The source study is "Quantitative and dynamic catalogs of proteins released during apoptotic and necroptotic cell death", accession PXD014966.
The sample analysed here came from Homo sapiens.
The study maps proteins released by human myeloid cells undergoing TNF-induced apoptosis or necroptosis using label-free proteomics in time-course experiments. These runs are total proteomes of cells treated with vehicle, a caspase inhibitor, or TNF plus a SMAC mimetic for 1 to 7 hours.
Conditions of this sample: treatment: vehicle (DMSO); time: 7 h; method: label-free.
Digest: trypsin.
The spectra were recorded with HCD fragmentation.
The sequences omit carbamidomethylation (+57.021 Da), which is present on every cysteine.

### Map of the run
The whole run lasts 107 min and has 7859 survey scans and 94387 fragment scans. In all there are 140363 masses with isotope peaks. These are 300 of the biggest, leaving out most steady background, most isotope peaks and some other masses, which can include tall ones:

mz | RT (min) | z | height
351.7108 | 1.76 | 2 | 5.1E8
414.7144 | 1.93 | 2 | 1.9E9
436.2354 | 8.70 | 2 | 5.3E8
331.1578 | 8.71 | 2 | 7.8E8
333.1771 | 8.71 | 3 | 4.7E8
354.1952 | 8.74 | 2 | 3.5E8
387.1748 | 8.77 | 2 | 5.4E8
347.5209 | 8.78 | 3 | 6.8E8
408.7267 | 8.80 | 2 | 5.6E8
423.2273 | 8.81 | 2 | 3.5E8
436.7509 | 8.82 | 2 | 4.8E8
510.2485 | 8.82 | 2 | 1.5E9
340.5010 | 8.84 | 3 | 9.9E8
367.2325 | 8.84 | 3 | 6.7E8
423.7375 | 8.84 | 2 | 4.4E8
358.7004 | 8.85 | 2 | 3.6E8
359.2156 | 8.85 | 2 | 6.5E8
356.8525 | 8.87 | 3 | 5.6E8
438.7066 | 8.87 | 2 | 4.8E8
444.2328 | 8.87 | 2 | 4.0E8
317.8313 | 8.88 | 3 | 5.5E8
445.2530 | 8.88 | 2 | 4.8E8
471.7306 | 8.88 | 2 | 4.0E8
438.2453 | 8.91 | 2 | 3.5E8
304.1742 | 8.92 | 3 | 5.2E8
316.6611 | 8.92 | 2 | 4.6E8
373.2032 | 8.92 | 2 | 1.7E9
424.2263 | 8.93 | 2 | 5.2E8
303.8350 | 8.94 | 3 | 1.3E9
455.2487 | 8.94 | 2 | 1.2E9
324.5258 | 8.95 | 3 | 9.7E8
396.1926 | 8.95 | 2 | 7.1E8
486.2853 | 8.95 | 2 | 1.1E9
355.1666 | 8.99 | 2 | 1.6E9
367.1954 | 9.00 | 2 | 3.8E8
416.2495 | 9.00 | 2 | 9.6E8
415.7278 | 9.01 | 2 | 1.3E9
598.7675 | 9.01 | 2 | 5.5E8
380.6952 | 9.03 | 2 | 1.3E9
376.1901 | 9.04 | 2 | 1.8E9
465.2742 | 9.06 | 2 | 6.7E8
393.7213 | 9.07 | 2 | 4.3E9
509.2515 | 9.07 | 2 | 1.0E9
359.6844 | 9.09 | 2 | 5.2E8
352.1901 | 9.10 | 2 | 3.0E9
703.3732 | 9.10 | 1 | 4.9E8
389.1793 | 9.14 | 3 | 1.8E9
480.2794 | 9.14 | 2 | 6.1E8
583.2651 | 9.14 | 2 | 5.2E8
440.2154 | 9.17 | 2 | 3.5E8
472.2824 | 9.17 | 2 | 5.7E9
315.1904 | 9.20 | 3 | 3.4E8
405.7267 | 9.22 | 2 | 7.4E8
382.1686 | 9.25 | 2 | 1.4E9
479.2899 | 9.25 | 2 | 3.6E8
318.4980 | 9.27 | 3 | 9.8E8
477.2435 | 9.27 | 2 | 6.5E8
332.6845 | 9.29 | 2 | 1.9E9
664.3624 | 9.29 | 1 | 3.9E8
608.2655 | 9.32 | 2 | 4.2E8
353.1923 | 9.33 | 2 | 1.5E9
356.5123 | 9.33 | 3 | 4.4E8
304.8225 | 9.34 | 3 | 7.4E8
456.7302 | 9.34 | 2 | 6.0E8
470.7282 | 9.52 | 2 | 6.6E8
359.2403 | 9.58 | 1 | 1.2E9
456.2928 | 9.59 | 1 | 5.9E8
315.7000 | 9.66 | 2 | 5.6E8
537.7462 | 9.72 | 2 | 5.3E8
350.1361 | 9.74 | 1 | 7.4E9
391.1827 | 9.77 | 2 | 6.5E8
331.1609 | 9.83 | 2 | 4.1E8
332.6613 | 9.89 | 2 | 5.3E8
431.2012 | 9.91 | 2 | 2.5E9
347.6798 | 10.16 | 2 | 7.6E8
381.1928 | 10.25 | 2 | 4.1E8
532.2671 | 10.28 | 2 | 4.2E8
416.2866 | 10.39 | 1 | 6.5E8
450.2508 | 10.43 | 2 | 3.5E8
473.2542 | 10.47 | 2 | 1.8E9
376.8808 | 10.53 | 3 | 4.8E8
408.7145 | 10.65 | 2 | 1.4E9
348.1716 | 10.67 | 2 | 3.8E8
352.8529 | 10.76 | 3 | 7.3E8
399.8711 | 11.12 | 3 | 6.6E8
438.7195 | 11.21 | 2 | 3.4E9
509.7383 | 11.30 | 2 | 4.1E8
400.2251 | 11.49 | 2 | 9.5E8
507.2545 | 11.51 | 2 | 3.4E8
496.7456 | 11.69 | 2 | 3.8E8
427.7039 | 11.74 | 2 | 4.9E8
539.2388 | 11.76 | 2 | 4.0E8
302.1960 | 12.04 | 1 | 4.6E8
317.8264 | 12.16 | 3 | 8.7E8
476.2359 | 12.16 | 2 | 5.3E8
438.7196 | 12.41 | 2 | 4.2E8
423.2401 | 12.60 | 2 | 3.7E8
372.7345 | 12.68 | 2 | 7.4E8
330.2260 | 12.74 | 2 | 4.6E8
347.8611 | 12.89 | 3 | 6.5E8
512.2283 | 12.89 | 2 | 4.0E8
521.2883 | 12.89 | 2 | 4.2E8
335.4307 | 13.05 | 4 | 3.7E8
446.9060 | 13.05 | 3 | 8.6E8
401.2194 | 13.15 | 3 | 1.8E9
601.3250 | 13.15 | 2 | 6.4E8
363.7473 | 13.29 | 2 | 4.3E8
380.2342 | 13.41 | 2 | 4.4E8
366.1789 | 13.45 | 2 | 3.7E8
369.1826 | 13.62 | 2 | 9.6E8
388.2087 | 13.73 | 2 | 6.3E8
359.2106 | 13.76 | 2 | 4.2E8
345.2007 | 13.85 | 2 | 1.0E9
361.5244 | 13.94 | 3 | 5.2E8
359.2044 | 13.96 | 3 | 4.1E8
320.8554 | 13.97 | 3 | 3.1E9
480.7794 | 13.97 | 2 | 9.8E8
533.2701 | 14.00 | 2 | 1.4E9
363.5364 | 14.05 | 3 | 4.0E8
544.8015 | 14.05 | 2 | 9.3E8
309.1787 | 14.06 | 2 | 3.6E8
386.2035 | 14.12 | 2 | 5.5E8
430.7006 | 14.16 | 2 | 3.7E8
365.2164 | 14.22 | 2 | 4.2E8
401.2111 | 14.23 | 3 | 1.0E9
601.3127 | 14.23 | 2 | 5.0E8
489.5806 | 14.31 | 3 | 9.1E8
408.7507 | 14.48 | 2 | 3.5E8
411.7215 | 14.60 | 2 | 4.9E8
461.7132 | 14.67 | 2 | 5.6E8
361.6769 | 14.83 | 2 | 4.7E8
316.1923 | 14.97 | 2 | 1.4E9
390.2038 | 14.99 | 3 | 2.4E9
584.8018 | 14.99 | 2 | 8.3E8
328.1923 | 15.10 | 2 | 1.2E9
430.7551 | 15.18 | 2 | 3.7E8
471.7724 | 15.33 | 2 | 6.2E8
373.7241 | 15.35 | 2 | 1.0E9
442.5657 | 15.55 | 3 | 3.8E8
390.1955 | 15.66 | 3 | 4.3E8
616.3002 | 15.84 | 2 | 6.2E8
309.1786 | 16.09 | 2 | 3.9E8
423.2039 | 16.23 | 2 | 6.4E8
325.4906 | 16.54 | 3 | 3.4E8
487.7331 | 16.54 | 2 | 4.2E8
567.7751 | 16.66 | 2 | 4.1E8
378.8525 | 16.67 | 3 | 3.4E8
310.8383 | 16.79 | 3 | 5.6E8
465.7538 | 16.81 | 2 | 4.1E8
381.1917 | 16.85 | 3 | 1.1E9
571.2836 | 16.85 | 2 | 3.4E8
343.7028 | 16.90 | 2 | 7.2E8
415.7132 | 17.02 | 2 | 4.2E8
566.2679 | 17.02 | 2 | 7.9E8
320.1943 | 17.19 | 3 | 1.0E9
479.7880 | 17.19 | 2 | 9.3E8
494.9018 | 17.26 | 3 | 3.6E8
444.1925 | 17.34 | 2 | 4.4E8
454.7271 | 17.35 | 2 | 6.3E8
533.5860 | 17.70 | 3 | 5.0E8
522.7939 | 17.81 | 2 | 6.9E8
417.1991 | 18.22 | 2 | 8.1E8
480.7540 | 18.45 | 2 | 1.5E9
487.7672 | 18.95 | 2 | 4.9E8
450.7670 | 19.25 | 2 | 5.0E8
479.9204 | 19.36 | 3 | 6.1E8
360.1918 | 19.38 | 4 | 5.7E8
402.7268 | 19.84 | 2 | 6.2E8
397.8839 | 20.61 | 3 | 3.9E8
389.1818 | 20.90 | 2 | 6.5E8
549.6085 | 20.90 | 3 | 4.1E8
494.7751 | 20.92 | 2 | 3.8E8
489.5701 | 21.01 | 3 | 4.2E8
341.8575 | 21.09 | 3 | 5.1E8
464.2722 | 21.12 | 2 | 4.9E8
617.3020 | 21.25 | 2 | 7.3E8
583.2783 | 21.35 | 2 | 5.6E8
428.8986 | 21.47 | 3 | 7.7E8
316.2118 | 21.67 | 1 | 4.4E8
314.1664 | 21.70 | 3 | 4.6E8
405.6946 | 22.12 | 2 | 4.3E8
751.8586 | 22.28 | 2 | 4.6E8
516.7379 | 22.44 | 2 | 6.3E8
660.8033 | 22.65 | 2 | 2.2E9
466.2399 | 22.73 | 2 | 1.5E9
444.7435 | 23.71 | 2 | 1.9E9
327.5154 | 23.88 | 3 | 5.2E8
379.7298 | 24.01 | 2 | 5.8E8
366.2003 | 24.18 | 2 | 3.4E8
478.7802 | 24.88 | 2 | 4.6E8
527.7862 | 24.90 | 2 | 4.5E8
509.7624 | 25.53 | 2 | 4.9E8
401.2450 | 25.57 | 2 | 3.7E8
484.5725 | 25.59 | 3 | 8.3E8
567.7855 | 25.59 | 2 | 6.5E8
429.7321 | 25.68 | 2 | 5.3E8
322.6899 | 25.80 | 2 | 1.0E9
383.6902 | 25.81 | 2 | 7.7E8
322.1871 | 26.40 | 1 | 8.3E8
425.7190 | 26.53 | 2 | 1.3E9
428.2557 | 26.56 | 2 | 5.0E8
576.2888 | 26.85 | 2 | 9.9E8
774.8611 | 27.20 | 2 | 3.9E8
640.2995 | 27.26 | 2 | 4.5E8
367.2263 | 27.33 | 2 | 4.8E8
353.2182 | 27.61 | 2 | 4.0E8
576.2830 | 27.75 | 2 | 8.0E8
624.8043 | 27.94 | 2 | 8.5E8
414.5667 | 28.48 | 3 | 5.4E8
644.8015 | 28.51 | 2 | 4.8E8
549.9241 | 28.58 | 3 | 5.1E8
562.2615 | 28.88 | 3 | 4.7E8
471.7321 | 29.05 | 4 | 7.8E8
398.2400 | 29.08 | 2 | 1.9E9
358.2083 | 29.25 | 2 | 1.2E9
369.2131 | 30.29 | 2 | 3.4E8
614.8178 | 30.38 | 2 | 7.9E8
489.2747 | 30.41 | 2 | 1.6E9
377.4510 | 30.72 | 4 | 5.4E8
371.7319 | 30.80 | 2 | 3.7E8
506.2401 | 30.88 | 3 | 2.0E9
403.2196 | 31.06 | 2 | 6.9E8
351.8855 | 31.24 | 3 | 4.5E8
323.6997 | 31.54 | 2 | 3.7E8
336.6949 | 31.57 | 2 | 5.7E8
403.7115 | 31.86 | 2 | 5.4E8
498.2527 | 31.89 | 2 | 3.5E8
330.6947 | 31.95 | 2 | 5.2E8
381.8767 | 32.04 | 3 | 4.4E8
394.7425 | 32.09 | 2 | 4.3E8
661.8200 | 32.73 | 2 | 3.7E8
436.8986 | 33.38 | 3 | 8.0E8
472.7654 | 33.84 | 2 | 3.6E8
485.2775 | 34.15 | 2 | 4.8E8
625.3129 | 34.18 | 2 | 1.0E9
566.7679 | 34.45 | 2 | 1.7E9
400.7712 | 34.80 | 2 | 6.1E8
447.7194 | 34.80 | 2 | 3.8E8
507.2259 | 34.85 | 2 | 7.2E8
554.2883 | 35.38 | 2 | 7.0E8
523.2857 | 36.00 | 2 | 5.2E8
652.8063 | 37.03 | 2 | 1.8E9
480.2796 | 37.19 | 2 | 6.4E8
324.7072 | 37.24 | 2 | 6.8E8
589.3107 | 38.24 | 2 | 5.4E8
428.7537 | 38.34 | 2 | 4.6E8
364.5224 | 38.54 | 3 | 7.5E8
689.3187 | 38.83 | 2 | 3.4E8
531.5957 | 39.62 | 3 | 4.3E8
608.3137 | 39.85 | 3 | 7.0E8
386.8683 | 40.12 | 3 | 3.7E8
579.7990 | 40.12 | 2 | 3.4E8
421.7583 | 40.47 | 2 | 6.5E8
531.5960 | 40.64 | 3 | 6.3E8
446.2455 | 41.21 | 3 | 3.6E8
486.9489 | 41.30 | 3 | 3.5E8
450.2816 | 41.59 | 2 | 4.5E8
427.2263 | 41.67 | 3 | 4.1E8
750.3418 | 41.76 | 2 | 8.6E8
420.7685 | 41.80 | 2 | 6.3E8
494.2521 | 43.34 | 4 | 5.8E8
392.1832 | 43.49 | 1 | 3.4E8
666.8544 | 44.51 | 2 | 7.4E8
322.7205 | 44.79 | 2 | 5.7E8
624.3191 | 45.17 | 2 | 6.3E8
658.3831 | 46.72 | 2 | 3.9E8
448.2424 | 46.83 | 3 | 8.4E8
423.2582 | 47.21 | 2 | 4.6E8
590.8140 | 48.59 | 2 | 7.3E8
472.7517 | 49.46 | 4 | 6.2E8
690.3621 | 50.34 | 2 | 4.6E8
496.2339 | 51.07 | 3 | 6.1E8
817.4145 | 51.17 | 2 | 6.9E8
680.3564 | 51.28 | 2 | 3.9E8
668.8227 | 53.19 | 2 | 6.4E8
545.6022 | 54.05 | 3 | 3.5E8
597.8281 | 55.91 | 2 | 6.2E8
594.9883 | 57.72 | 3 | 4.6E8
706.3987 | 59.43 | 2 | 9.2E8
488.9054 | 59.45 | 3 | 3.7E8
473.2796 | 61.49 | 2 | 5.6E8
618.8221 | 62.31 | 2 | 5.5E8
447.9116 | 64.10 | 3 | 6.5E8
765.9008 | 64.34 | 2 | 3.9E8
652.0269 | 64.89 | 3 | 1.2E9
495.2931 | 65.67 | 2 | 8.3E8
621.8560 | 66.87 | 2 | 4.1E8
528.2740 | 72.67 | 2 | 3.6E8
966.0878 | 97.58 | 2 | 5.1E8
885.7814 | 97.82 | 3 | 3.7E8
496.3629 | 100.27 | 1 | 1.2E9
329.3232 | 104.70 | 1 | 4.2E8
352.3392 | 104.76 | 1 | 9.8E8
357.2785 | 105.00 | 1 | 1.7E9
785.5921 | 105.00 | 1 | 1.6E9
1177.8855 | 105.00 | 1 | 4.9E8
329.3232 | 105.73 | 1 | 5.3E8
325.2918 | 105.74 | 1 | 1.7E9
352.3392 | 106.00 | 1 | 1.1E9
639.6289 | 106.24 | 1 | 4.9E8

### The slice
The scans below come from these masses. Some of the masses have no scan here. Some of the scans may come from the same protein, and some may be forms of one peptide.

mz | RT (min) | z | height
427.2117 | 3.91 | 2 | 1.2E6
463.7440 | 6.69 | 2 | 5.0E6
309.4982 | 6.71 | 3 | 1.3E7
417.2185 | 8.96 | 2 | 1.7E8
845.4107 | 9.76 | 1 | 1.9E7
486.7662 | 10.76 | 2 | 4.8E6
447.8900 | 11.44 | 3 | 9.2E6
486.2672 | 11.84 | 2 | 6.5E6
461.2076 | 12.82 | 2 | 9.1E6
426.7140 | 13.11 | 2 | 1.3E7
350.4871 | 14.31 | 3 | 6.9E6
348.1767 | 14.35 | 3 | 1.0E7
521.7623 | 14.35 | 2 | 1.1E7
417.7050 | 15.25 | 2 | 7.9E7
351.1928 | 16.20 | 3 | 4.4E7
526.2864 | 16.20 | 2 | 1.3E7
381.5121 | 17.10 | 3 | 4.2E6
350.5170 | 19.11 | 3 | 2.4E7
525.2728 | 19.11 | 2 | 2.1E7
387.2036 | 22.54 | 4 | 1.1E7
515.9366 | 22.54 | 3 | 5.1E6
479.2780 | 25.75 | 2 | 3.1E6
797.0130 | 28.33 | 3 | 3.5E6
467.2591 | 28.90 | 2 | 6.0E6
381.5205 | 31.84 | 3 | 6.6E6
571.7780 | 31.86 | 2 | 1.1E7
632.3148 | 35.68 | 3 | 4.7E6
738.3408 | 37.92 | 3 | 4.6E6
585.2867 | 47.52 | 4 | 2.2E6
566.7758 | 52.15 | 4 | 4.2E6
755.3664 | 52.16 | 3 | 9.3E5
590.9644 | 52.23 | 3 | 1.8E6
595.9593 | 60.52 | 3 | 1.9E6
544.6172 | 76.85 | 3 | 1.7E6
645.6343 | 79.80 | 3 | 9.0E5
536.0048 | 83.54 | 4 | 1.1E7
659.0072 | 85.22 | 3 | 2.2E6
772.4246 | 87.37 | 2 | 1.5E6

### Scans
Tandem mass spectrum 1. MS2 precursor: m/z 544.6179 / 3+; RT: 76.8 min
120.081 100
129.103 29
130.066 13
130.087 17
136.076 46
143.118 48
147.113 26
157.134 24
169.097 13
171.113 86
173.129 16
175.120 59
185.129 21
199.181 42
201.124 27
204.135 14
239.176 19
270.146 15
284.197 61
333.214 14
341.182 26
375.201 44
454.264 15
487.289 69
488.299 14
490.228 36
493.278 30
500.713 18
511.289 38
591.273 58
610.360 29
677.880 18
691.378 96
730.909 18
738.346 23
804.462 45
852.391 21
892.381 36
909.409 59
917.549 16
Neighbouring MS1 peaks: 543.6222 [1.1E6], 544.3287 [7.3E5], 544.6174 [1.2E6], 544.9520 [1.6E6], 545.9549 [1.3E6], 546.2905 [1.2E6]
Annotation: 175.120 -> y1 | 375.201 -> y3 | 490.228 -> y4 | 591.273 -> y5 | 738.346 -> y6 | 852.391 -> y7 | 909.409 -> y8 | 169.097 -> b2 | 270.146 -> b3 | 341.182 -> b4 | 454.264 -> b5 | 511.289 -> b6 | 610.360 -> b7 | 892.381 -> y8-NH3 | 493.278 -> b6-H2O | 143.118 -> int IG-CO | 157.134 -> int AI-CO | 171.113 -> int IG | 185.129 -> int AI | 120.081 -> immonium F
Putative IDs: {"PATAIGVIGNFTDAER": 0.99}

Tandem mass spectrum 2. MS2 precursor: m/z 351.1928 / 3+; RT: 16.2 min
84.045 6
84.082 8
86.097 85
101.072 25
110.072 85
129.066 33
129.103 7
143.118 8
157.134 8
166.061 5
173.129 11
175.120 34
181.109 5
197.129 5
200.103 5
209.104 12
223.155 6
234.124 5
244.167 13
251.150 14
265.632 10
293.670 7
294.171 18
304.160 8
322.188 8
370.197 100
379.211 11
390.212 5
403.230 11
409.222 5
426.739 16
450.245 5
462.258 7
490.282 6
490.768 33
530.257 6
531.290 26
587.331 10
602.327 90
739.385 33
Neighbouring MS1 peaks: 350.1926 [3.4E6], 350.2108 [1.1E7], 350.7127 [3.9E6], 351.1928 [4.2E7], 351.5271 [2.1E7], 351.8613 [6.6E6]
Annotation: 175.120 -> y1 | 304.160 -> y2 | 403.230 -> y3 | 531.290 -> y4 | 602.327 -> y5 | 739.385 -> y6 | 370.197 -> y6 2+ | 426.739 -> y7 2+ | 462.258 -> y8 2+ | 490.768 -> y9 2+ | 129.066 -> b2 | 200.103 -> b3 | 450.245 -> b5 | 101.072 -> a2 | 181.109 -> int HA-CO | 209.104 -> int HA | 223.155 -> int LH-CO | 251.150 -> int LH | 322.188 -> int ALH | 379.211 -> int GALH | 84.045 -> immonium E-H2O | 86.097 -> immonium L/I | 110.072 -> immonium H
Putative IDs: {"AGALHAQVER": 0.99}

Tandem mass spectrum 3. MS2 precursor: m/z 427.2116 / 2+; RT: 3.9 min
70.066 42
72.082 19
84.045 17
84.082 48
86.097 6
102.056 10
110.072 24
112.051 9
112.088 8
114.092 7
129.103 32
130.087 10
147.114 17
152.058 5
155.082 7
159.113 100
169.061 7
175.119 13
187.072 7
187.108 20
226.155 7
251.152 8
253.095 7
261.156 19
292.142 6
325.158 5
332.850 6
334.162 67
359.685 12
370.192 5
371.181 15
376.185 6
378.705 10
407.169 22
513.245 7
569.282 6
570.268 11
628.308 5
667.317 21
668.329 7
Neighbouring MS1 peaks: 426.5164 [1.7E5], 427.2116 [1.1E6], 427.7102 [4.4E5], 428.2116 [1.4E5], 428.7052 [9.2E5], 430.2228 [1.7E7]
Annotation: 147.114 -> y1 | 261.156 -> y2 | 376.185 -> y3 | 513.245 -> y4 | 570.268 -> y5 | 667.317 -> y6 | 334.162 -> y6 2+ | 187.108 -> b2 | 129.103 -> y1-H2O | 130.087 -> y1-NH3 | 325.158 -> y6-H2O 2+ | 159.113 -> a2 | 155.082 -> int PG | 253.095 -> int HD | 292.142 -> int PGH | 407.169 -> int PGHD | 70.066 -> immonium P | 72.082 -> immonium V | 84.082 -> immonium K-NH3 | 110.072 -> immonium H
Putative IDs: {"SVPGHDNK": 0.99}

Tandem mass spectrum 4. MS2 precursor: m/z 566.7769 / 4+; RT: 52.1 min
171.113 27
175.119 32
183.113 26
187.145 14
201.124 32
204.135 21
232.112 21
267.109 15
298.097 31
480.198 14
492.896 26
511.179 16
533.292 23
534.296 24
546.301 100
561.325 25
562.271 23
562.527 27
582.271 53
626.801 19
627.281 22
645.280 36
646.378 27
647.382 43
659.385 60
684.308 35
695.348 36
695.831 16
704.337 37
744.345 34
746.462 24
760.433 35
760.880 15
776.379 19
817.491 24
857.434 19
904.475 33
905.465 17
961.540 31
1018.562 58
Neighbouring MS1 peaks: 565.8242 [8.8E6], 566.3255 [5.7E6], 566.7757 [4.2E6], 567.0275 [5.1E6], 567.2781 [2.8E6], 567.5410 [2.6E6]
Annotation: 175.119 -> y1 | 546.301 -> y5 | 659.385 -> y6 | 760.433 -> y7 | 704.337 -> y12 2+ | 760.880 -> y13 2+ | 298.097 -> b2 | 645.280 -> b5 | 744.345 -> b6 | 857.434 -> b7 | 562.271 -> b9 2+ | 626.801 -> b10 2+ | 684.308 -> b11 2+ | 695.831 -> y12-NH3 2+ | 480.198 -> b4-H2O | 627.281 -> b5-H2O | 562.527 -> precursor-NH3 4+ | 171.113 -> int LG | 183.113 -> int VT-H2O | 201.124 -> int VT | 267.109 -> int HE | 511.179 -> int HEED
Putative IDs: {"HCVTFVLHEEDHTLGNSLR": 0.99}

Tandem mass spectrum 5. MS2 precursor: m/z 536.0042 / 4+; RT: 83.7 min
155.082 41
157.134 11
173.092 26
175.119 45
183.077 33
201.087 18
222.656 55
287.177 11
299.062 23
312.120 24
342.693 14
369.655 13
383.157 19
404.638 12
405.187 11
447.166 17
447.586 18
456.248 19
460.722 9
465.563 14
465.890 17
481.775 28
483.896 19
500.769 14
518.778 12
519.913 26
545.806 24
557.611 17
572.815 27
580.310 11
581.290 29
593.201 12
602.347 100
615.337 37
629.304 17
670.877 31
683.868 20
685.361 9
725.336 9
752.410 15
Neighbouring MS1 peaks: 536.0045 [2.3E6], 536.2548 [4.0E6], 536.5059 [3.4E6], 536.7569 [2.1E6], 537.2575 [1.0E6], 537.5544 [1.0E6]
Annotation: -
Putative IDs: unidentified

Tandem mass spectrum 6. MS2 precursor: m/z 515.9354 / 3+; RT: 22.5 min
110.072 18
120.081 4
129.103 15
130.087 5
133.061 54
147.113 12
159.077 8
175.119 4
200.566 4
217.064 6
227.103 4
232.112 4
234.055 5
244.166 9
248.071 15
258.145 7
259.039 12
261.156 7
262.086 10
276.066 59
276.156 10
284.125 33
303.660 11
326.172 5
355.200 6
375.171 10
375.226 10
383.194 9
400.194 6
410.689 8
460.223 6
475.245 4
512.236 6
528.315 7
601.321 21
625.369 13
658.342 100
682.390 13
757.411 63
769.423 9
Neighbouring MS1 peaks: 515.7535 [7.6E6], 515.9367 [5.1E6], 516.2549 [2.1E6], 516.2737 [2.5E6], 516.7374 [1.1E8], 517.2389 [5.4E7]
Annotation: 147.113 -> y1 | 244.166 -> y2 | 400.194 -> b3 | 375.171 -> b6 2+ | 410.689 -> b7 2+ | 460.223 -> b8 2+ | 129.103 -> y1-H2O | 130.087 -> y1-NH3 | 110.072 -> immonium H | 120.081 -> immonium F
Putative IDs: {"RENPHDAVVFHPK": 0.90}
Looks chimeric with: DCVGPEVEK [z=2] - 276.066 -> b2 | 276.156 -> y2 | 375.226 -> y3 | 601.321 -> y5 | 658.342 -> y6 | 757.411 -> y7

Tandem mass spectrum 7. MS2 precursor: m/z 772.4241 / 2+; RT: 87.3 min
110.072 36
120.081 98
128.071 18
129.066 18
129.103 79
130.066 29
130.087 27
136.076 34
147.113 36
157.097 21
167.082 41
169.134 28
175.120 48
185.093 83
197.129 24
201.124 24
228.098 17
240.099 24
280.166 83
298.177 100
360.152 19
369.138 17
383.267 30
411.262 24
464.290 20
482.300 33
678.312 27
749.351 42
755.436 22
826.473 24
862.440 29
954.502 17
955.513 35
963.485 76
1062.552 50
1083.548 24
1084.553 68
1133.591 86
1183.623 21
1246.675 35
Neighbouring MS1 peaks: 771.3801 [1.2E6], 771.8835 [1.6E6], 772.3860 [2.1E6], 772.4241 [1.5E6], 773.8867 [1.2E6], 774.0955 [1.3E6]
Annotation: 147.113 -> y1 | 678.312 -> y5 | 749.351 -> y6 | 862.440 -> y7 | 963.485 -> y8 | 1062.552 -> y9 | 1133.591 -> y10 | 1246.675 -> y11 | 185.093 -> b2 | 298.177 -> b3 | 411.262 -> b4 | 482.300 -> b5 | 129.103 -> y1-H2O | 130.087 -> y1-NH3 | 167.082 -> b2-H2O | 280.166 -> b3-H2O | 464.290 -> b5-H2O | 157.097 -> a2 | 383.267 -> a4 | 201.124 -> int SI
Putative IDs: {"PSIIAVTLACEELK": 0.99}

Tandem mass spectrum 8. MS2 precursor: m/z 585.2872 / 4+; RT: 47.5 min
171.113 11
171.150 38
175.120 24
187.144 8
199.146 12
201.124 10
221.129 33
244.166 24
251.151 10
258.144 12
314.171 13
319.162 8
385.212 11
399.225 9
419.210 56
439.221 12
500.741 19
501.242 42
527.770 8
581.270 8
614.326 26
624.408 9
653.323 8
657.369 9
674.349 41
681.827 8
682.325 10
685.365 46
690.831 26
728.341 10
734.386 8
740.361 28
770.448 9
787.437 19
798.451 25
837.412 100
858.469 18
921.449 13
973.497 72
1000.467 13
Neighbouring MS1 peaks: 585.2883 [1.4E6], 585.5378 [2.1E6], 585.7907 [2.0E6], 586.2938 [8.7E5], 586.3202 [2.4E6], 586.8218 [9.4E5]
Annotation: 439.221 -> y3 | 527.770 -> y8 2+ | 690.831 -> y11 2+ | 501.242 -> b4 | 614.326 -> b5 | 685.365 -> b6 | 798.451 -> b7 | 258.144 -> y2-H2O | 681.827 -> y11-H2O 2+ | 682.325 -> y11-NH3 2+ | 657.369 -> a6 | 770.448 -> a7
Putative IDs: {"DRTQIAICPN(deam)NHEVHIYEK": 0.45, "DRTQIAICPNN(deam)HEVHIYEK": 0.45}

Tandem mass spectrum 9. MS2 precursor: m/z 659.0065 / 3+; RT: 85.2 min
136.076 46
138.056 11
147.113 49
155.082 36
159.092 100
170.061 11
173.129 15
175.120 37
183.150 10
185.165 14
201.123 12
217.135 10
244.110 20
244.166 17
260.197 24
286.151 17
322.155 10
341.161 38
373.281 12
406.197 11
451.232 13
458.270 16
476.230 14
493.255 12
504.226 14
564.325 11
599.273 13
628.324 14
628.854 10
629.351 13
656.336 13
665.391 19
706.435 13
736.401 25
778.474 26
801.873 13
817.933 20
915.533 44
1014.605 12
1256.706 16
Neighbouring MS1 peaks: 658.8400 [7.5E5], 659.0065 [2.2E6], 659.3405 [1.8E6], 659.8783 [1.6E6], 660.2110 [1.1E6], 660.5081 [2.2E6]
Annotation: 147.113 -> y1 | 260.197 -> y2 | 373.281 -> y3 | 665.391 -> y5 | 778.474 -> y6 | 915.533 -> y7 | 458.270 -> y7 2+ | 1014.605 -> y8 | 1256.706 -> y11 | 628.854 -> y11 2+ | 736.401 -> y13 2+ | 817.933 -> y14 2+ | 155.082 -> b2 | 341.161 -> b3 | 504.226 -> b4 | 599.273 -> b11 2+ | 801.873 -> b14 2+ | 476.230 -> a4 | 244.110 -> int GW | 406.197 -> int LYE | 136.076 -> immonium Y | 159.092 -> immonium W | 629.351 -> y11 2+ isotope
Putative IDs: {"PGWYSQGNAVHLYELLK": 0.99}

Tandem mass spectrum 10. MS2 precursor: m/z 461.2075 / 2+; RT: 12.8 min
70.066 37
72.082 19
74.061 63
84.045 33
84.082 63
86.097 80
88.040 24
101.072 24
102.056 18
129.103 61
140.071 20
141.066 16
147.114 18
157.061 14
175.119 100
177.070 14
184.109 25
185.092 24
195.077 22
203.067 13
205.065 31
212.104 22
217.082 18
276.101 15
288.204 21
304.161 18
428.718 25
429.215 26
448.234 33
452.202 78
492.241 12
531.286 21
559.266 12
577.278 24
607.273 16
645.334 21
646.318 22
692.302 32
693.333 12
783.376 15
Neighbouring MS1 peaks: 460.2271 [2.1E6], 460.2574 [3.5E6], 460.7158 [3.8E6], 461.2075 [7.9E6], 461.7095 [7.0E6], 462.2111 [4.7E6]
Annotation: 175.119 -> y1 | 288.204 -> y2 | 448.234 -> y3 | 577.278 -> y4 | 692.302 -> y5 | 559.266 -> y4-H2O | 212.104 -> b2-H2O | 101.072 -> a1 | 452.202 -> precursor-H2O 2+ | 74.061 -> immonium T | 84.045 -> immonium E-H2O | 86.097 -> immonium L/I | 88.040 -> immonium D | 102.056 -> immonium E
Putative IDs: {"QTDECIR": 0.99}

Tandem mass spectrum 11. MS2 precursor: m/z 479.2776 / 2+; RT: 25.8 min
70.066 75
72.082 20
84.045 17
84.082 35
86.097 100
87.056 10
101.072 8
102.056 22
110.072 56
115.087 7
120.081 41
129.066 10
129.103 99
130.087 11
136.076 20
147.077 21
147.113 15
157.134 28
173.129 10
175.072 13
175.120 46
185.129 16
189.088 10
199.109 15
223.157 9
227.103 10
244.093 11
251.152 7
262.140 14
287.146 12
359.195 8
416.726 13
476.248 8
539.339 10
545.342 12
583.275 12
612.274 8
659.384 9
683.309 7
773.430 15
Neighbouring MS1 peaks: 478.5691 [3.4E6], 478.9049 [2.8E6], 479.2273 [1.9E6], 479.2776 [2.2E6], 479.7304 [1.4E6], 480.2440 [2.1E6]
Annotation: 175.120 -> y1 | 545.342 -> y5 | 659.384 -> y6 | 773.430 -> y7 | 185.129 -> b2 | 157.134 -> a2 | 72.082 -> immonium V | 86.097 -> immonium L/I | 87.056 -> immonium N
Putative IDs: {"LANNGTVLR": 0.99}

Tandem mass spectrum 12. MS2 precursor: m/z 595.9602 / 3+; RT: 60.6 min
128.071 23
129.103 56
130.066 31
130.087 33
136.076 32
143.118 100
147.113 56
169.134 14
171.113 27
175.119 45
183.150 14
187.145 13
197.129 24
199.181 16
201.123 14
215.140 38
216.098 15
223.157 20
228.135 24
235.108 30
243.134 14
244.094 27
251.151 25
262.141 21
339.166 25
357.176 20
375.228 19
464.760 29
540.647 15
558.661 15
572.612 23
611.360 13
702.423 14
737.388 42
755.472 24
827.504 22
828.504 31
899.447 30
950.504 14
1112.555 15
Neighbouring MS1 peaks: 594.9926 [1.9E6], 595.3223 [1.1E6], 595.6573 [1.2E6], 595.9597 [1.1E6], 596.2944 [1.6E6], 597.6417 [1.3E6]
Annotation: 147.113 -> y1 | 262.141 -> y2 | 375.228 -> y3 | 611.360 -> y5 | 899.447 -> y7 | 1112.555 -> y9 | 171.113 -> b2 | 129.103 -> y1-H2O | 130.087 -> y1-NH3 | 143.118 -> a2 | 339.166 -> int LNE-H2O | 357.176 -> int LNE
Putative IDs: {"GLNELM(ox)NVCQHVLDK": 0.99}

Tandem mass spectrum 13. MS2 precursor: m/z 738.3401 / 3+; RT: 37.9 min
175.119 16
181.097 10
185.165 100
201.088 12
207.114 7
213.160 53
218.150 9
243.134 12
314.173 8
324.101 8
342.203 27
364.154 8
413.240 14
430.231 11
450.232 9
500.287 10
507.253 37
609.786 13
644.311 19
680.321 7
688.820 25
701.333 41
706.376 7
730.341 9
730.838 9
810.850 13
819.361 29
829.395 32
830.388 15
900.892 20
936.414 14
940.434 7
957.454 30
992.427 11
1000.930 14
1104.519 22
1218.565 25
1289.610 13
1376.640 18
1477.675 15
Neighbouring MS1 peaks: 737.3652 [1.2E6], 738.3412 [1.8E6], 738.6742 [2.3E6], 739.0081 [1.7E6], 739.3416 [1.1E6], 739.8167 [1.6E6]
Annotation: 175.119 -> y1 | 450.232 -> y4 | 507.253 -> y5 | 644.311 -> y6 | 701.333 -> y7 | 829.395 -> y8 | 957.454 -> y9 | 1104.519 -> y10 | 1218.565 -> y11 | 609.786 -> y11 2+ | 1289.610 -> y12 | 1376.640 -> y13 | 688.820 -> y13 2+ | 1477.675 -> y14 | 819.361 -> y15 2+ | 900.892 -> y16 2+ | 936.414 -> y17 2+ | 1000.930 -> y18 2+ | 213.160 -> b2 | 342.203 -> b3 | 413.240 -> b4 | 940.434 -> y9-NH3 | 730.341 -> y14-H2O 2+ | 730.838 -> y14-NH3 2+ | 810.850 -> y15-NH3 2+ | 992.427 -> y18-NH3 2+ | 185.165 -> a2 | 201.088 -> int EA | 243.134 -> int IE | 314.173 -> int IEA | 324.101 -> int YC | 364.154 -> int EAY
Putative IDs: {"VIEAYCTSANFQQGHGSSTR": 0.99}

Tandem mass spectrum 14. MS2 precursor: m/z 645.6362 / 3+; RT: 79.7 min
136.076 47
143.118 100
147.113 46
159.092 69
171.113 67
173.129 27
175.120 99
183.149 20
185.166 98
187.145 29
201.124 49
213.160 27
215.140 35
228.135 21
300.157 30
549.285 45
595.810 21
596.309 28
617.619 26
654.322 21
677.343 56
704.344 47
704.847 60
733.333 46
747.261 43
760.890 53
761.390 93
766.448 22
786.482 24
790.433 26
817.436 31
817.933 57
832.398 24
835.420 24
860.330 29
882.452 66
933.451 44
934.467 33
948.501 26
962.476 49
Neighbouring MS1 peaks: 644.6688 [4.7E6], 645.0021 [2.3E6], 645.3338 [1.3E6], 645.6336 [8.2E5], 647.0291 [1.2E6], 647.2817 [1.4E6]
Annotation: 175.120 -> y1 | 549.285 -> y4 | 677.343 -> y5 | 790.433 -> y6 | 962.476 -> y8 | 747.261 -> b7 | 228.135 -> a3
Putative IDs: {"SPAESCDLLGDIQTCIR": 0.90}

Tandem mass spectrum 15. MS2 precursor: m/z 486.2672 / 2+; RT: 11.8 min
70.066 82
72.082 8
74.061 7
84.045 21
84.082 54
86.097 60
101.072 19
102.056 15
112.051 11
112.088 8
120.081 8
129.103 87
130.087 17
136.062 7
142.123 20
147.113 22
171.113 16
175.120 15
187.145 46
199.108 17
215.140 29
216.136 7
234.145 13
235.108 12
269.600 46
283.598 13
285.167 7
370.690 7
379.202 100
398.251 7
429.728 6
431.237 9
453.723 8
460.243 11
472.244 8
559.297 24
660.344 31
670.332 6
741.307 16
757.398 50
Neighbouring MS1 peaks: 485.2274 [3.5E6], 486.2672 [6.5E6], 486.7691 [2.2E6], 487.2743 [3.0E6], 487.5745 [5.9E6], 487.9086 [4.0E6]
Annotation: 175.120 -> y1 | 431.237 -> y3 | 559.297 -> y4 | 660.344 -> y5 | 757.398 -> y6 | 379.202 -> y6 2+ | 429.728 -> y7 2+ | 215.140 -> b2 | 285.167 -> y2-H2O | 370.690 -> y6-NH3 2+ | 187.145 -> a2 | 171.113 -> int TP-CO | 199.108 -> int TP | 70.066 -> immonium P | 74.061 -> immonium T | 84.045 -> immonium Q-NH3 | 86.097 -> immonium L/I | 101.072 -> immonium Q | 112.088 -> immonium R-NH3
Putative IDs: {"ITPTQQQR": 0.99}

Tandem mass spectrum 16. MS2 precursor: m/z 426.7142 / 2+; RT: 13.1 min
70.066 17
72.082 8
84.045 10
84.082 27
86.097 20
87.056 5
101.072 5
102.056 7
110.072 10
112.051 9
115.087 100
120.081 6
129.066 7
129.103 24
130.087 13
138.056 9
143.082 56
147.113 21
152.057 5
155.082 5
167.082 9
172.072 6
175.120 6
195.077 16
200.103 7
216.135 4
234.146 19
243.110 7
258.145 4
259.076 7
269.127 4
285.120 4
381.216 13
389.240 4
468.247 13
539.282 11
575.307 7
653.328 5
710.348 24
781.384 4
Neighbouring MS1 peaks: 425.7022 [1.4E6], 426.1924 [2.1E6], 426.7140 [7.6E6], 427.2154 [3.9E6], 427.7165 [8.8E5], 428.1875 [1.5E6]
Annotation: 147.113 -> y1 | 234.146 -> y2 | 381.216 -> y3 | 468.247 -> y4 | 539.282 -> y5 | 653.328 -> y6 | 710.348 -> y7 | 781.384 -> y8 | 143.082 -> b2 | 200.103 -> b3 | 129.103 -> y1-H2O | 130.087 -> y1-NH3 | 216.135 -> y2-H2O | 115.087 -> a2 | 101.072 -> int AG-CO | 129.066 -> int AG | 172.072 -> int GN | 243.110 -> int AGN | 84.082 -> immonium K-NH3 | 87.056 -> immonium N | 120.081 -> immonium F
Putative IDs: {"AAGNASFSK": 0.99}

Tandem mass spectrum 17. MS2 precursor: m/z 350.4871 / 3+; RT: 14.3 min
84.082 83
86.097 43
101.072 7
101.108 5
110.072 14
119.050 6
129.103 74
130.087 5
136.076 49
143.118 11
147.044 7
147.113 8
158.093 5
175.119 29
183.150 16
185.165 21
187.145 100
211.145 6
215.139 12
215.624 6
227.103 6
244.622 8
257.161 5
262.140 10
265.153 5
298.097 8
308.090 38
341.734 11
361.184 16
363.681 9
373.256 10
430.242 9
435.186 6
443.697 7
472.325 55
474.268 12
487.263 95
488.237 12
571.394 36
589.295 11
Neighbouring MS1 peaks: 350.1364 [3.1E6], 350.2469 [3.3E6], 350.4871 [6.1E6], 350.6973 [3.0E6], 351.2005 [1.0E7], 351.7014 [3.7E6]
Annotation: 175.119 -> y1 | 361.184 -> y3 | 474.268 -> y4 | 589.295 -> y5 | 363.681 -> y6 2+ | 443.697 -> y7 2+ | 158.093 -> y1-NH3 | 435.186 -> y7-NH3 2+ | 86.097 -> immonium L/I | 110.072 -> immonium H | 136.076 -> immonium Y
Putative IDs: {"YCHDLGER": 0.99}

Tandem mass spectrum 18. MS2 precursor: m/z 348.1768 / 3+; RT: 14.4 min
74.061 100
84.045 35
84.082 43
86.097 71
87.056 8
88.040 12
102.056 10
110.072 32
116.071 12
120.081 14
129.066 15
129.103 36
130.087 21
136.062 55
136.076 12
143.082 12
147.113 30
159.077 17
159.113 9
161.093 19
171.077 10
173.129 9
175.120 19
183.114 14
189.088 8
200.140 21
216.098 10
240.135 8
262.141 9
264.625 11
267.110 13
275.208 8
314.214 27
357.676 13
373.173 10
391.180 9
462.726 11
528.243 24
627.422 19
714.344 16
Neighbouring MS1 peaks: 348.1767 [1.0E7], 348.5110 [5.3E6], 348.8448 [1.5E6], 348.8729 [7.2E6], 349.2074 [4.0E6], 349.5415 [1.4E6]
Annotation: 147.113 -> y1 | 74.061 -> y1 2+ | 262.141 -> y2 | 391.180 -> y3 | 528.243 -> y4 | 264.625 -> y4 2+ | 714.344 -> y6 | 357.676 -> y6 2+ | 216.098 -> b2 | 129.103 -> y1-H2O | 130.087 -> y1-NH3 | 373.173 -> y3-H2O | 462.726 -> y8-NH3 2+ | 267.110 -> int HE | 84.045 -> immonium E-H2O | 84.082 -> immonium K-NH3 | 86.097 -> immonium L/I | 87.056 -> immonium N | 88.040 -> immonium D | 102.056 -> immonium E | 110.072 -> immonium H
Putative IDs: {"TNLSVHEDK": 0.99}

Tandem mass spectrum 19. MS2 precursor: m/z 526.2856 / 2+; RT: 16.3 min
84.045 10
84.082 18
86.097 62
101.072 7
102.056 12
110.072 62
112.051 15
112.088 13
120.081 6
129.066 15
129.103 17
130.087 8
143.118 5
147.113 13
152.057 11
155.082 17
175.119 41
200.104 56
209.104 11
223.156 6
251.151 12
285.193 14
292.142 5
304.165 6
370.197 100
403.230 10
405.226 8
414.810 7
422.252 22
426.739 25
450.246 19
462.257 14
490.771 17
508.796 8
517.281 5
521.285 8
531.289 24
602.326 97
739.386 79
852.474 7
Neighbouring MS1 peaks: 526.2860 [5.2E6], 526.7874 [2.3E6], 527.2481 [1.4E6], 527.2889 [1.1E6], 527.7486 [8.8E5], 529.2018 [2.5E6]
The same neutral mass as scan 2, in a different charge state and at about the same time. Shared peaks include scan 2's y3, y4, y5, y6, y6 2+, y7 2+, y8 2+ and y9 2+.
Annotation: 175.119 -> y1 | 304.165 -> y2 | 403.230 -> y3 | 531.289 -> y4 | 602.326 -> y5 | 739.386 -> y6 | 370.197 -> y6 2+ | 852.474 -> y7 | 426.739 -> y7 2+ | 462.257 -> y8 2+ | 490.771 -> y9 2+ | 129.066 -> b2 | 200.104 -> b3 | 450.246 -> b5 | 521.285 -> b6 | 101.072 -> a2 | 422.252 -> a5 | 517.281 -> precursor-H2O 2+ | 209.104 -> int HA | 223.156 -> int LH-CO | 251.151 -> int LH | 84.045 -> immonium E-H2O | 86.097 -> immonium L/I | 102.056 -> immonium E | 110.072 -> immonium H | 112.088 -> immonium R-NH3
Putative IDs: {"AGALHAQVER": 0.99}

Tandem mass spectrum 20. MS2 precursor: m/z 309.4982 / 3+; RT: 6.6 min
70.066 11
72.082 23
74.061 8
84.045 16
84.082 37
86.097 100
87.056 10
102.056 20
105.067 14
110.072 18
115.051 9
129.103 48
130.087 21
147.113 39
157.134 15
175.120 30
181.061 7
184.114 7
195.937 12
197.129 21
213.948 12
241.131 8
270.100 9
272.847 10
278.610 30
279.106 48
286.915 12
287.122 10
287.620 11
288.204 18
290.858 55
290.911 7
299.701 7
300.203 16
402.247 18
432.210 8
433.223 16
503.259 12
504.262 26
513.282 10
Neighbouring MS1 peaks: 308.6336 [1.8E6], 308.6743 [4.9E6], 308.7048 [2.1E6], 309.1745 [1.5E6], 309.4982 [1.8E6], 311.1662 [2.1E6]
Annotation: 175.120 -> y1 | 288.204 -> y2 | 241.131 -> b2-NH3 | 74.061 -> a1 | 84.045 -> immonium E-H2O | 86.097 -> immonium L/I | 102.056 -> immonium E | 110.072 -> immonium H
Putative IDs: {"TRHDEIR": 0.90}

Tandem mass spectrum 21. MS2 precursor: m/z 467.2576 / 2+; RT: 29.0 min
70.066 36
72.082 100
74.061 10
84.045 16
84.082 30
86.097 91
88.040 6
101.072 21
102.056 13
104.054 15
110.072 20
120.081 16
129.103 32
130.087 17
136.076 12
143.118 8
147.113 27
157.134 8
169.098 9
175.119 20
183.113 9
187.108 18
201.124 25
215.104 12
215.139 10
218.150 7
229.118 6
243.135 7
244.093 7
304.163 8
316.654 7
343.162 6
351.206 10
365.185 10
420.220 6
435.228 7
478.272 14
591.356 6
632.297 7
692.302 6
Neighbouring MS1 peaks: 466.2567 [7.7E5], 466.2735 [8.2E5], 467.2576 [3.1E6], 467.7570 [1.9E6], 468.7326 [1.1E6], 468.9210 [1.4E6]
Annotation: 147.113 -> y1 | 218.150 -> y2 | 365.185 -> y3 | 478.272 -> y4 | 591.356 -> y5 | 215.104 -> b2 | 343.162 -> b3 | 129.103 -> y1-H2O | 130.087 -> y1-NH3 | 201.124 -> y2-NH3 | 187.108 -> a2 | 244.093 -> int DQ | 72.082 -> immonium V | 84.045 -> immonium Q-NH3 | 84.082 -> immonium K-NH3 | 86.097 -> immonium L/I | 88.040 -> immonium D | 101.072 -> immonium Q | 104.054 -> immonium M
Putative IDs: {"VDQIIM(ox)AK": 0.90}

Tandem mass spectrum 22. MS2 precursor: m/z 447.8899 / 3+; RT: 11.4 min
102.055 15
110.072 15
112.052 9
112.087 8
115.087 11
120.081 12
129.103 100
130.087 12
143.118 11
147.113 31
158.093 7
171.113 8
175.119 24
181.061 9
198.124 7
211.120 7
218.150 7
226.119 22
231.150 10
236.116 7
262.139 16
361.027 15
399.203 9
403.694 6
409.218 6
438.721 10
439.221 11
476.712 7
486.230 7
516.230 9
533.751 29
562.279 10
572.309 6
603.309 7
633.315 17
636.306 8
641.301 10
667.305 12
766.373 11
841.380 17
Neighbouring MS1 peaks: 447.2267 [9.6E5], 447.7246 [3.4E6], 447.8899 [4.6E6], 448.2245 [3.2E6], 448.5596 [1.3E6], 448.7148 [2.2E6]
Annotation: 147.113 -> y1 | 262.139 -> y2 | 399.203 -> y3 | 641.301 -> y5 | 841.380 -> y7 | 533.751 -> y9 2+ | 129.103 -> y1-H2O | 130.087 -> y1-NH3 | 476.712 -> y8-NH3 2+ | 102.055 -> immonium E | 110.072 -> immonium H | 120.081 -> immonium F
Putative IDs: {"KFPQAENQHDK": 0.99}

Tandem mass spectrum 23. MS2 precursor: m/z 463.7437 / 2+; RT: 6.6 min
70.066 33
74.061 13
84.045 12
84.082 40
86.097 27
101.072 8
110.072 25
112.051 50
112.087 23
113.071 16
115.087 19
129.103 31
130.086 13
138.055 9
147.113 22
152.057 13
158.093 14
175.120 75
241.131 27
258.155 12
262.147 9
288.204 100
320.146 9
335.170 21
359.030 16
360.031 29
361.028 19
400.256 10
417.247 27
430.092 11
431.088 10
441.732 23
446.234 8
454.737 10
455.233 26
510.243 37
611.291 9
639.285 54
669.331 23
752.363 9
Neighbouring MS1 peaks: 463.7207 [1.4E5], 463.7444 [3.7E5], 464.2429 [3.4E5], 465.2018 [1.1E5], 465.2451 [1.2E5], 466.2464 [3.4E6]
Annotation: 175.120 -> y1 | 288.204 -> y2 | 417.247 -> y3 | 669.331 -> y5 | 335.170 -> y5 2+ | 258.155 -> b2 | 510.243 -> b4 | 639.285 -> b5 | 320.146 -> b5 2+ | 752.363 -> b6 | 158.093 -> y1-NH3 | 241.131 -> b2-NH3 | 74.061 -> a1 | 611.291 -> a5 | 454.737 -> precursor-H2O 2+ | 455.233 -> precursor-NH3 2+ | 84.045 -> immonium E-H2O | 86.097 -> immonium L/I | 110.072 -> immonium H | 112.087 -> immonium R-NH3
Putative IDs: {"TRHDEIR": 0.95}

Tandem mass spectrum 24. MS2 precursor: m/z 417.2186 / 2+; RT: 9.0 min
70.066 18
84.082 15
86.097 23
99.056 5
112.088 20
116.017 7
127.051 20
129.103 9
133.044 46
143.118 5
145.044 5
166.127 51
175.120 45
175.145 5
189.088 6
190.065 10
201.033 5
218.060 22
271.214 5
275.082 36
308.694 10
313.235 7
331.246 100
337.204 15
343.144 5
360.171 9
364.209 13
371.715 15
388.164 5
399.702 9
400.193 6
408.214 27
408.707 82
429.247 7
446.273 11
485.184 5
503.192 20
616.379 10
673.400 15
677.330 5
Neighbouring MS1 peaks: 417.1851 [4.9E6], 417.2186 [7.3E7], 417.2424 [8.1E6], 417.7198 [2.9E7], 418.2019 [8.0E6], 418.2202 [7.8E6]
Annotation: 175.120 -> y1 | 446.273 -> y4 | 673.400 -> y6 | 337.204 -> y6 2+ | 275.082 -> b2 | 388.164 -> b3 | 429.247 -> y4-NH3 | 133.044 -> a1 | 360.171 -> a3 | 408.214 -> precursor-H2O 2+ | 408.707 -> precursor-NH3 2+ | 86.097 -> immonium L/I | 112.088 -> immonium R-NH3
Putative IDs: {"CNLALSR": 0.80}

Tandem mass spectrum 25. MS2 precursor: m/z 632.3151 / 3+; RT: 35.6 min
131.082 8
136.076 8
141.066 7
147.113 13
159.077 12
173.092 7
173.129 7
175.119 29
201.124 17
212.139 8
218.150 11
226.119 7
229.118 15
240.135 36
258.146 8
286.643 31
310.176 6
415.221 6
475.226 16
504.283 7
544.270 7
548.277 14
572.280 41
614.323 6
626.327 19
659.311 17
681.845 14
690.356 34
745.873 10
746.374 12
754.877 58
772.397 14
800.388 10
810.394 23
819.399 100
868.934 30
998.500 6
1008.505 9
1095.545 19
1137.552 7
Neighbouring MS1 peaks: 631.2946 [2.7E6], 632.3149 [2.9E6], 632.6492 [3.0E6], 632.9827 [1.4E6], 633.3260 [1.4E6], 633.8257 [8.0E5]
Annotation: 175.119 -> y1 | 475.226 -> y5 | 572.280 -> y6 | 286.643 -> y6 2+ | 659.311 -> y7 | 772.397 -> y8 | 998.500 -> y10 | 1095.545 -> y11 | 548.277 -> y11 2+ | 626.327 -> y12 2+ | 690.356 -> y13 2+ | 754.877 -> y14 2+ | 819.399 -> y15 2+ | 868.934 -> y16 2+ | 159.077 -> b2 | 258.146 -> b3 | 800.388 -> b7 | 681.845 -> y13-NH3 2+ | 745.873 -> y14-H2O 2+ | 810.394 -> y15-H2O 2+ | 141.066 -> b2-H2O | 240.135 -> b3-H2O | 131.082 -> a2 | 173.129 -> int TV-CO | 201.124 -> int TV | 226.119 -> int PGA | 229.118 -> int VE | 746.374 -> y14-H2O 2+ isotope
Putative IDs: {"GTVEEQRPPELSPGAGDR": 0.99}

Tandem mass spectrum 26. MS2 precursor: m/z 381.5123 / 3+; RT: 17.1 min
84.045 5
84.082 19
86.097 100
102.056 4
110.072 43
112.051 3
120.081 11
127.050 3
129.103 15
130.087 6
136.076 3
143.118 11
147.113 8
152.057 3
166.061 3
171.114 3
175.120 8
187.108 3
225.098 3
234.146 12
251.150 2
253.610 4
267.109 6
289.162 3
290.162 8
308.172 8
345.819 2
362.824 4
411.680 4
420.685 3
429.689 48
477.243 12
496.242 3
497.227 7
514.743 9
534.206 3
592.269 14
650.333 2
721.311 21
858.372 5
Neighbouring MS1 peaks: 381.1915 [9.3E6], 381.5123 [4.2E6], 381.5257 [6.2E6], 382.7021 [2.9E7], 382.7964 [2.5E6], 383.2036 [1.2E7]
Annotation: 147.113 -> y1 | 234.146 -> y2 | 496.242 -> y4 | 534.206 -> b5 | 129.103 -> y1-H2O | 130.087 -> y1-NH3 | 225.098 -> int HS | 251.150 -> int HL | 84.082 -> immonium K-NH3 | 86.097 -> immonium L/I | 110.072 -> immonium H | 120.081 -> immonium F
Putative IDs: {"GDHSHLFDSK": 0.90}
Looks chimeric with: LGIHEDSTNR [z=3] - 171.114 -> b2 | 175.120 -> y1 | 289.162 -> y2 | 477.243 -> y4 | 592.269 -> y5 | 721.311 -> y6 | 858.372 -> y7

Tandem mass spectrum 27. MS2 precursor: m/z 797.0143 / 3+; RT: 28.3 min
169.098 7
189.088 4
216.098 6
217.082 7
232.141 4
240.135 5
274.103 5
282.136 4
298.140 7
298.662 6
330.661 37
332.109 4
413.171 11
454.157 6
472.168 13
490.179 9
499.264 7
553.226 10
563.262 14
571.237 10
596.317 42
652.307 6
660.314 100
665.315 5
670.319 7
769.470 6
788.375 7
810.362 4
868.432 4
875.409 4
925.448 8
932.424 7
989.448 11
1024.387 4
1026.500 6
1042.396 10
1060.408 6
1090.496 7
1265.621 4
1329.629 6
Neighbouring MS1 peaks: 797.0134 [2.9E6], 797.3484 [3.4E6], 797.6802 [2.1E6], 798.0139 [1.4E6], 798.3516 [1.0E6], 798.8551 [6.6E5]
Annotation: 232.141 -> y2 | 563.262 -> y5 | 282.136 -> y5 2+ | 660.314 -> y6 | 330.661 -> y6 2+ | 788.375 -> y7 | 875.409 -> y8 | 932.424 -> y9 | 989.448 -> y10 | 1090.496 -> y11 | 1329.629 -> y14 | 665.315 -> y14 2+ | 217.082 -> b2 | 332.109 -> b3 | 490.179 -> b5 | 1060.408 -> b11 | 499.264 -> y5-CH4SO | 596.317 -> y6-CH4SO | 298.662 -> y6-CH4SO 2+ | 868.432 -> y9-CH4SO | 925.448 -> y10-CH4SO | 1026.500 -> y11-CH4SO | 1265.621 -> y14-CH4SO | 472.168 -> b5-H2O | 1042.396 -> b11-H2O | 189.088 -> a2 | 169.098 -> int PA | 216.098 -> int SQ | 240.135 -> int PAA | 274.103 -> int DGT | 298.140 -> int PAE | 413.171 -> int PAED | 571.237 -> int PAEDGT
Putative IDs: {"SEDGTPAEDGTPAATGGSQPPSM(ox)GR": 0.99}

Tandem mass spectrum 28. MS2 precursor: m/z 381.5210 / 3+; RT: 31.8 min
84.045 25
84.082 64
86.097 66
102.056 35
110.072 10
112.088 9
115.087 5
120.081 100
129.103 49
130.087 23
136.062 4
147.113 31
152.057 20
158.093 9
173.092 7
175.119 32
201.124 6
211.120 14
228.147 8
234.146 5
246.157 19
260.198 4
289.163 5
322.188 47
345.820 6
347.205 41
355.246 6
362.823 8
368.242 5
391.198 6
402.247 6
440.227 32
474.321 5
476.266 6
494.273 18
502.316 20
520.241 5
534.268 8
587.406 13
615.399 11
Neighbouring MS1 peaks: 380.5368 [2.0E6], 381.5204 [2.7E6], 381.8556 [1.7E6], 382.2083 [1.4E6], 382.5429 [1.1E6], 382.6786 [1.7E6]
Annotation: 175.119 -> y1 | 246.157 -> y2 | 347.205 -> y3 | 494.273 -> y4 | 391.198 -> b3 | 520.241 -> b4 | 158.093 -> y1-NH3 | 228.147 -> y2-H2O | 476.266 -> y4-H2O | 84.045 -> immonium E-H2O | 84.082 -> immonium K-NH3 | 102.056 -> immonium E | 112.088 -> immonium R-NH3 | 120.081 -> immonium F
Putative IDs: {"KFDEEFTAR": 0.99}

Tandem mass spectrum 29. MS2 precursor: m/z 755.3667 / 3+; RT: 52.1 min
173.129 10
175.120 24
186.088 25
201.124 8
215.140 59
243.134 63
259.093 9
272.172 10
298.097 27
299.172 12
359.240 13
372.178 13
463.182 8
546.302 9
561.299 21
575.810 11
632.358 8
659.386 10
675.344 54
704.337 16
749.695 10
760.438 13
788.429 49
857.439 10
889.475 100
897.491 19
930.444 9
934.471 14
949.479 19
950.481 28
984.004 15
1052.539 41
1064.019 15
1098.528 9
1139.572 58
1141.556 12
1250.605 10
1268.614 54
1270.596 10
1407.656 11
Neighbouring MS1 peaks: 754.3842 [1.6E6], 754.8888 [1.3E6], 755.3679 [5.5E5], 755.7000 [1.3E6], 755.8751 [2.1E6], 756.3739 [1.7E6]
Same neutral mass as scan 4, at another charge and at about the same time. Recurring here: that scan's b2, b7, y1, y5, y6, y7 and y12 2+.
Annotation: 175.120 -> y1 | 546.302 -> y5 | 659.386 -> y6 | 760.438 -> y7 | 897.491 -> y8 | 1141.556 -> y10 | 1270.596 -> y11 | 1407.656 -> y12 | 704.337 -> y12 2+ | 934.471 -> y16 2+ | 984.004 -> y17 2+ | 1064.019 -> y18 2+ | 298.097 -> b2 | 857.439 -> b7 | 749.695 -> precursor-NH3 3+
Putative IDs: {"HCVTFVLHEEDHTLGNSLR": 0.99}
Looks chimeric with: LEESYTLNSDLAR [z=2] - 243.134 -> b2 | 359.240 -> y3 | 372.178 -> b3 | 561.299 -> y5 | 675.344 -> y6 | 788.429 -> y7 | 889.475 -> y8 | 1052.539 -> y9 | 1139.572 -> y10 | 1268.614 -> y11

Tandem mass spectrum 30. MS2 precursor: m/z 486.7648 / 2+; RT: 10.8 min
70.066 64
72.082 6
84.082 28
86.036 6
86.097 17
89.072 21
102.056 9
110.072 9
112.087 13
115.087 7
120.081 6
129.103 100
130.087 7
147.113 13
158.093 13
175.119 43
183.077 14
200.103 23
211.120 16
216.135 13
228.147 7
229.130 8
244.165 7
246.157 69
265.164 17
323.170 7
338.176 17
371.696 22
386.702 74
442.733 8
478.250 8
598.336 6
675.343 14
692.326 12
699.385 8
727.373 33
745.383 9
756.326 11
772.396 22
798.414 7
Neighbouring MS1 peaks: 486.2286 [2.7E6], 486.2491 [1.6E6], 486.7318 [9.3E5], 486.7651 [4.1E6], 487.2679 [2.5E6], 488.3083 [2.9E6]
Annotation: 175.119 -> y1 | 246.157 -> y2 | 745.383 -> y6 | 228.147 -> b2 | 598.336 -> b5 | 727.373 -> b6 | 798.414 -> b7 | 158.093 -> y1-NH3 | 229.130 -> y2-NH3 | 442.733 -> y7-NH3 2+ | 211.120 -> b2-NH3 | 699.385 -> a6 | 478.250 -> precursor-NH3 2+ | 86.097 -> immonium L/I | 102.056 -> immonium E | 112.087 -> immonium R-NH3
Putative IDs: {"ARQELEAR": 0.95}

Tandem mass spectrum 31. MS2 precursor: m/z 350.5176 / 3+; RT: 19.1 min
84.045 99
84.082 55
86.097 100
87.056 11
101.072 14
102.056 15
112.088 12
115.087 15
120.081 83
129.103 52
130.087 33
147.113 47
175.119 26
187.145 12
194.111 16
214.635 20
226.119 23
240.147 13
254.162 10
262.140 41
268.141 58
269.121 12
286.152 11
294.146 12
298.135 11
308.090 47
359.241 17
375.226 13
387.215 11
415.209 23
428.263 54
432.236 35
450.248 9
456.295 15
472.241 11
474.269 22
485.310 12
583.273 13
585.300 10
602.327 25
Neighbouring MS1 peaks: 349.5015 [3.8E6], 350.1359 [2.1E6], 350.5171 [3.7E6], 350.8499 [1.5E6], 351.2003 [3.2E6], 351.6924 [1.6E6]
Annotation: 147.113 -> y1 | 262.140 -> y2 | 375.226 -> y3 | 286.152 -> b2 | 129.103 -> y1-H2O | 130.087 -> y1-NH3 | 472.241 -> y4-NH3 | 268.141 -> b2-H2O | 269.121 -> b2-NH3 | 415.209 -> b3-H2O | 102.056 -> a1 | 432.236 -> int RFQ | 84.045 -> immonium E-H2O | 84.082 -> immonium K-NH3 | 86.097 -> immonium L/I | 87.056 -> immonium N | 101.072 -> immonium Q | 112.088 -> immonium R-NH3 | 120.081 -> immonium F
Putative IDs: {"ERFQNLDK": 0.98}

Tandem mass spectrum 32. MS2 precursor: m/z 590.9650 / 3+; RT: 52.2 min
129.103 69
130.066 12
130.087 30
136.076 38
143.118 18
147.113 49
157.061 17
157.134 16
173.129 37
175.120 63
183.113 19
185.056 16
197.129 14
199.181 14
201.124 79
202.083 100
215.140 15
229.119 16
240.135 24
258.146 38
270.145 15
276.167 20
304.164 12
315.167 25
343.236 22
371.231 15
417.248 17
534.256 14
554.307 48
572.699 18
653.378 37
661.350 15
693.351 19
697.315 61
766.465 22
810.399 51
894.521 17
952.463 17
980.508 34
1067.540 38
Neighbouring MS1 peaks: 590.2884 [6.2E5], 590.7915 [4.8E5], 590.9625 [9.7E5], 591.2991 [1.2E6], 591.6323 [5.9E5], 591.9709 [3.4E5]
Annotation: 175.120 -> y1 | 304.164 -> y2 | 417.248 -> y3 | 554.307 -> y4 | 653.378 -> y5 | 766.465 -> y6 | 894.521 -> y7 | 693.351 -> y11 2+ | 202.083 -> b2 | 315.167 -> b3 | 661.350 -> y11-CH4SO 2+ | 185.056 -> b2-NH3
Putative IDs: {"SNLASM(ox)EQQIVHLER": 0.99}

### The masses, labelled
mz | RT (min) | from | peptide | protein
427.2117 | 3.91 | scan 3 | SVPGHDNK | IL18
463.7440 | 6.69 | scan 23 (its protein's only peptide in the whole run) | TRHDEIR | PTTG1IP (rests on one peptide)
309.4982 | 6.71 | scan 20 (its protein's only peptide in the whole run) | TRHDEIR | PTTG1IP (rests on one peptide)
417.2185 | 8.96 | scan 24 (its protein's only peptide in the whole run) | CNLALSR (uncertain) | GAS1, if the peptide is right (rests on one peptide)
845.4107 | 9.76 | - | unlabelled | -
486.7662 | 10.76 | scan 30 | ARQELEAR | ARID3A
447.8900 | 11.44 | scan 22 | KFPQAENQHDK | DIAPH2
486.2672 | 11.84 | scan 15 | ITPTQQQR | TOLLIP
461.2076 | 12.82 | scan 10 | QTDECIR | ARHGEF6
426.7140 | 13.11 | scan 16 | AAGNASFSK | SAP30
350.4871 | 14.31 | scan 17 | YCHDLGER | MYBBP1A
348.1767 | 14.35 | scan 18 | TNLSVHEDK | KIF5B (or a close relative)
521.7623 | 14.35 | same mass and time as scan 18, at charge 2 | TNLSVHEDK | KIF5B (or a close relative)
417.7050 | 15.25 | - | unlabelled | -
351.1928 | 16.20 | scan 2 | AGALHAQVER | MYBBP1A
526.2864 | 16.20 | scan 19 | AGALHAQVER | MYBBP1A
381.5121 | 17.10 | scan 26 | GDHSHLFDSK | RBM12B
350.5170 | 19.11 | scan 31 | ERFQNLDK | ARPC1B
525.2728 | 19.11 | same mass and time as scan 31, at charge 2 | ERFQNLDK | ARPC1B
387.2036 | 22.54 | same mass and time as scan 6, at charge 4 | RENPHDAVVFHPK | HMBS
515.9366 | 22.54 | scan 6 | RENPHDAVVFHPK | HMBS
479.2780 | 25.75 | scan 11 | LANNGTVLR | NT5DC1
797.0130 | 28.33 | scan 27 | SEDGTPAEDGTPAATGGSQPPSM(ox)GR | MYBBP1A
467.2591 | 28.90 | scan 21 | VDQIIM(ox)AK | -
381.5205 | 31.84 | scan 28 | KFDEEFTAR | DIAPH2
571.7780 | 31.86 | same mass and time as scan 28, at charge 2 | KFDEEFTAR | DIAPH2
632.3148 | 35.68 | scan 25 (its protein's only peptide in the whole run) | GTVEEQRPPELSPGAGDR | LRCH4 (rests on one peptide)
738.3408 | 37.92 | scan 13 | VIEAYCTSANFQQGHGSSTR | ARHGEF6
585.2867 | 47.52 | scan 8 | DRTQIAICPN(deam)NHEVHIYEK (site uncertain) | ARPC1B
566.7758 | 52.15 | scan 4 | HCVTFVLHEEDHTLGNSLR | POLR1D
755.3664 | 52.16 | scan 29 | HCVTFVLHEEDHTLGNSLR | POLR1D
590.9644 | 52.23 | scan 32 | SNLASM(ox)EQQIVHLER | DIAPH2
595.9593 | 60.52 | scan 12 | GLNELM(ox)NVCQHVLDK | POLR1D
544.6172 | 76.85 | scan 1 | PATAIGVIGNFTDAER | KIF5B
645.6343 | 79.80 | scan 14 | SPAESCDLLGDIQTCIR | MYBBP1A
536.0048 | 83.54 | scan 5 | unlabelled | -
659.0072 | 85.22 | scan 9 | PGWYSQGNAVHLYELLK | NT5DC1
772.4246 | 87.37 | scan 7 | PSIIAVTLACEELK | DIAPH2

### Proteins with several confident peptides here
- Scans 1 and 18: 2 peptides of Kinesin-1 heavy chain (KIF5B, P33176). These scans cover residues 151-159 and 403-418 of its 963 residues. 1 of the peptides could also come from a close relative.
- Scans 2, 14, 17, 19 and 27: 4 peptides of Myb-binding protein 1A (MYBBP1A, Q9BQG0). These scans cover residues 609-625, 889-906 and 1186-1210 of its 1328 residues.
- Scans 4, 12 and 29: 2 peptides of DNA-directed RNA polymerases I and III subunit RPAC2 (POLR1D, P0DPB6). These scans cover residues 38-56 and 99-113 of its 133 residues.
- Scans 7, 22, 28 and 32: 4 peptides of Protein diaphanous homolog 2 (DIAPH2, O60879). These scans cover residues 503-511, 812-825, 914-928 and 932-942 of its 1101 residues.
- Scans 8 and 31: 2 peptides of Actin-related protein 2/3 complex subunit 1B (ARPC1B, O15143). These scans cover residues 19-37 and 300-307 of its 372 residues.
- Scans 9 and 11: 2 peptides of 5'-nucleotidase domain-containing protein 1 (NT5DC1, Q5TFE4). These scans cover residues 78-86 and 282-298 of its 455 residues.
- Scans 10 and 13: 2 peptides of Rho guanine nucleotide exchange factor 6 (ARHGEF6, Q15052). These scans cover residues 662-681 and 759-765 of its 776 residues.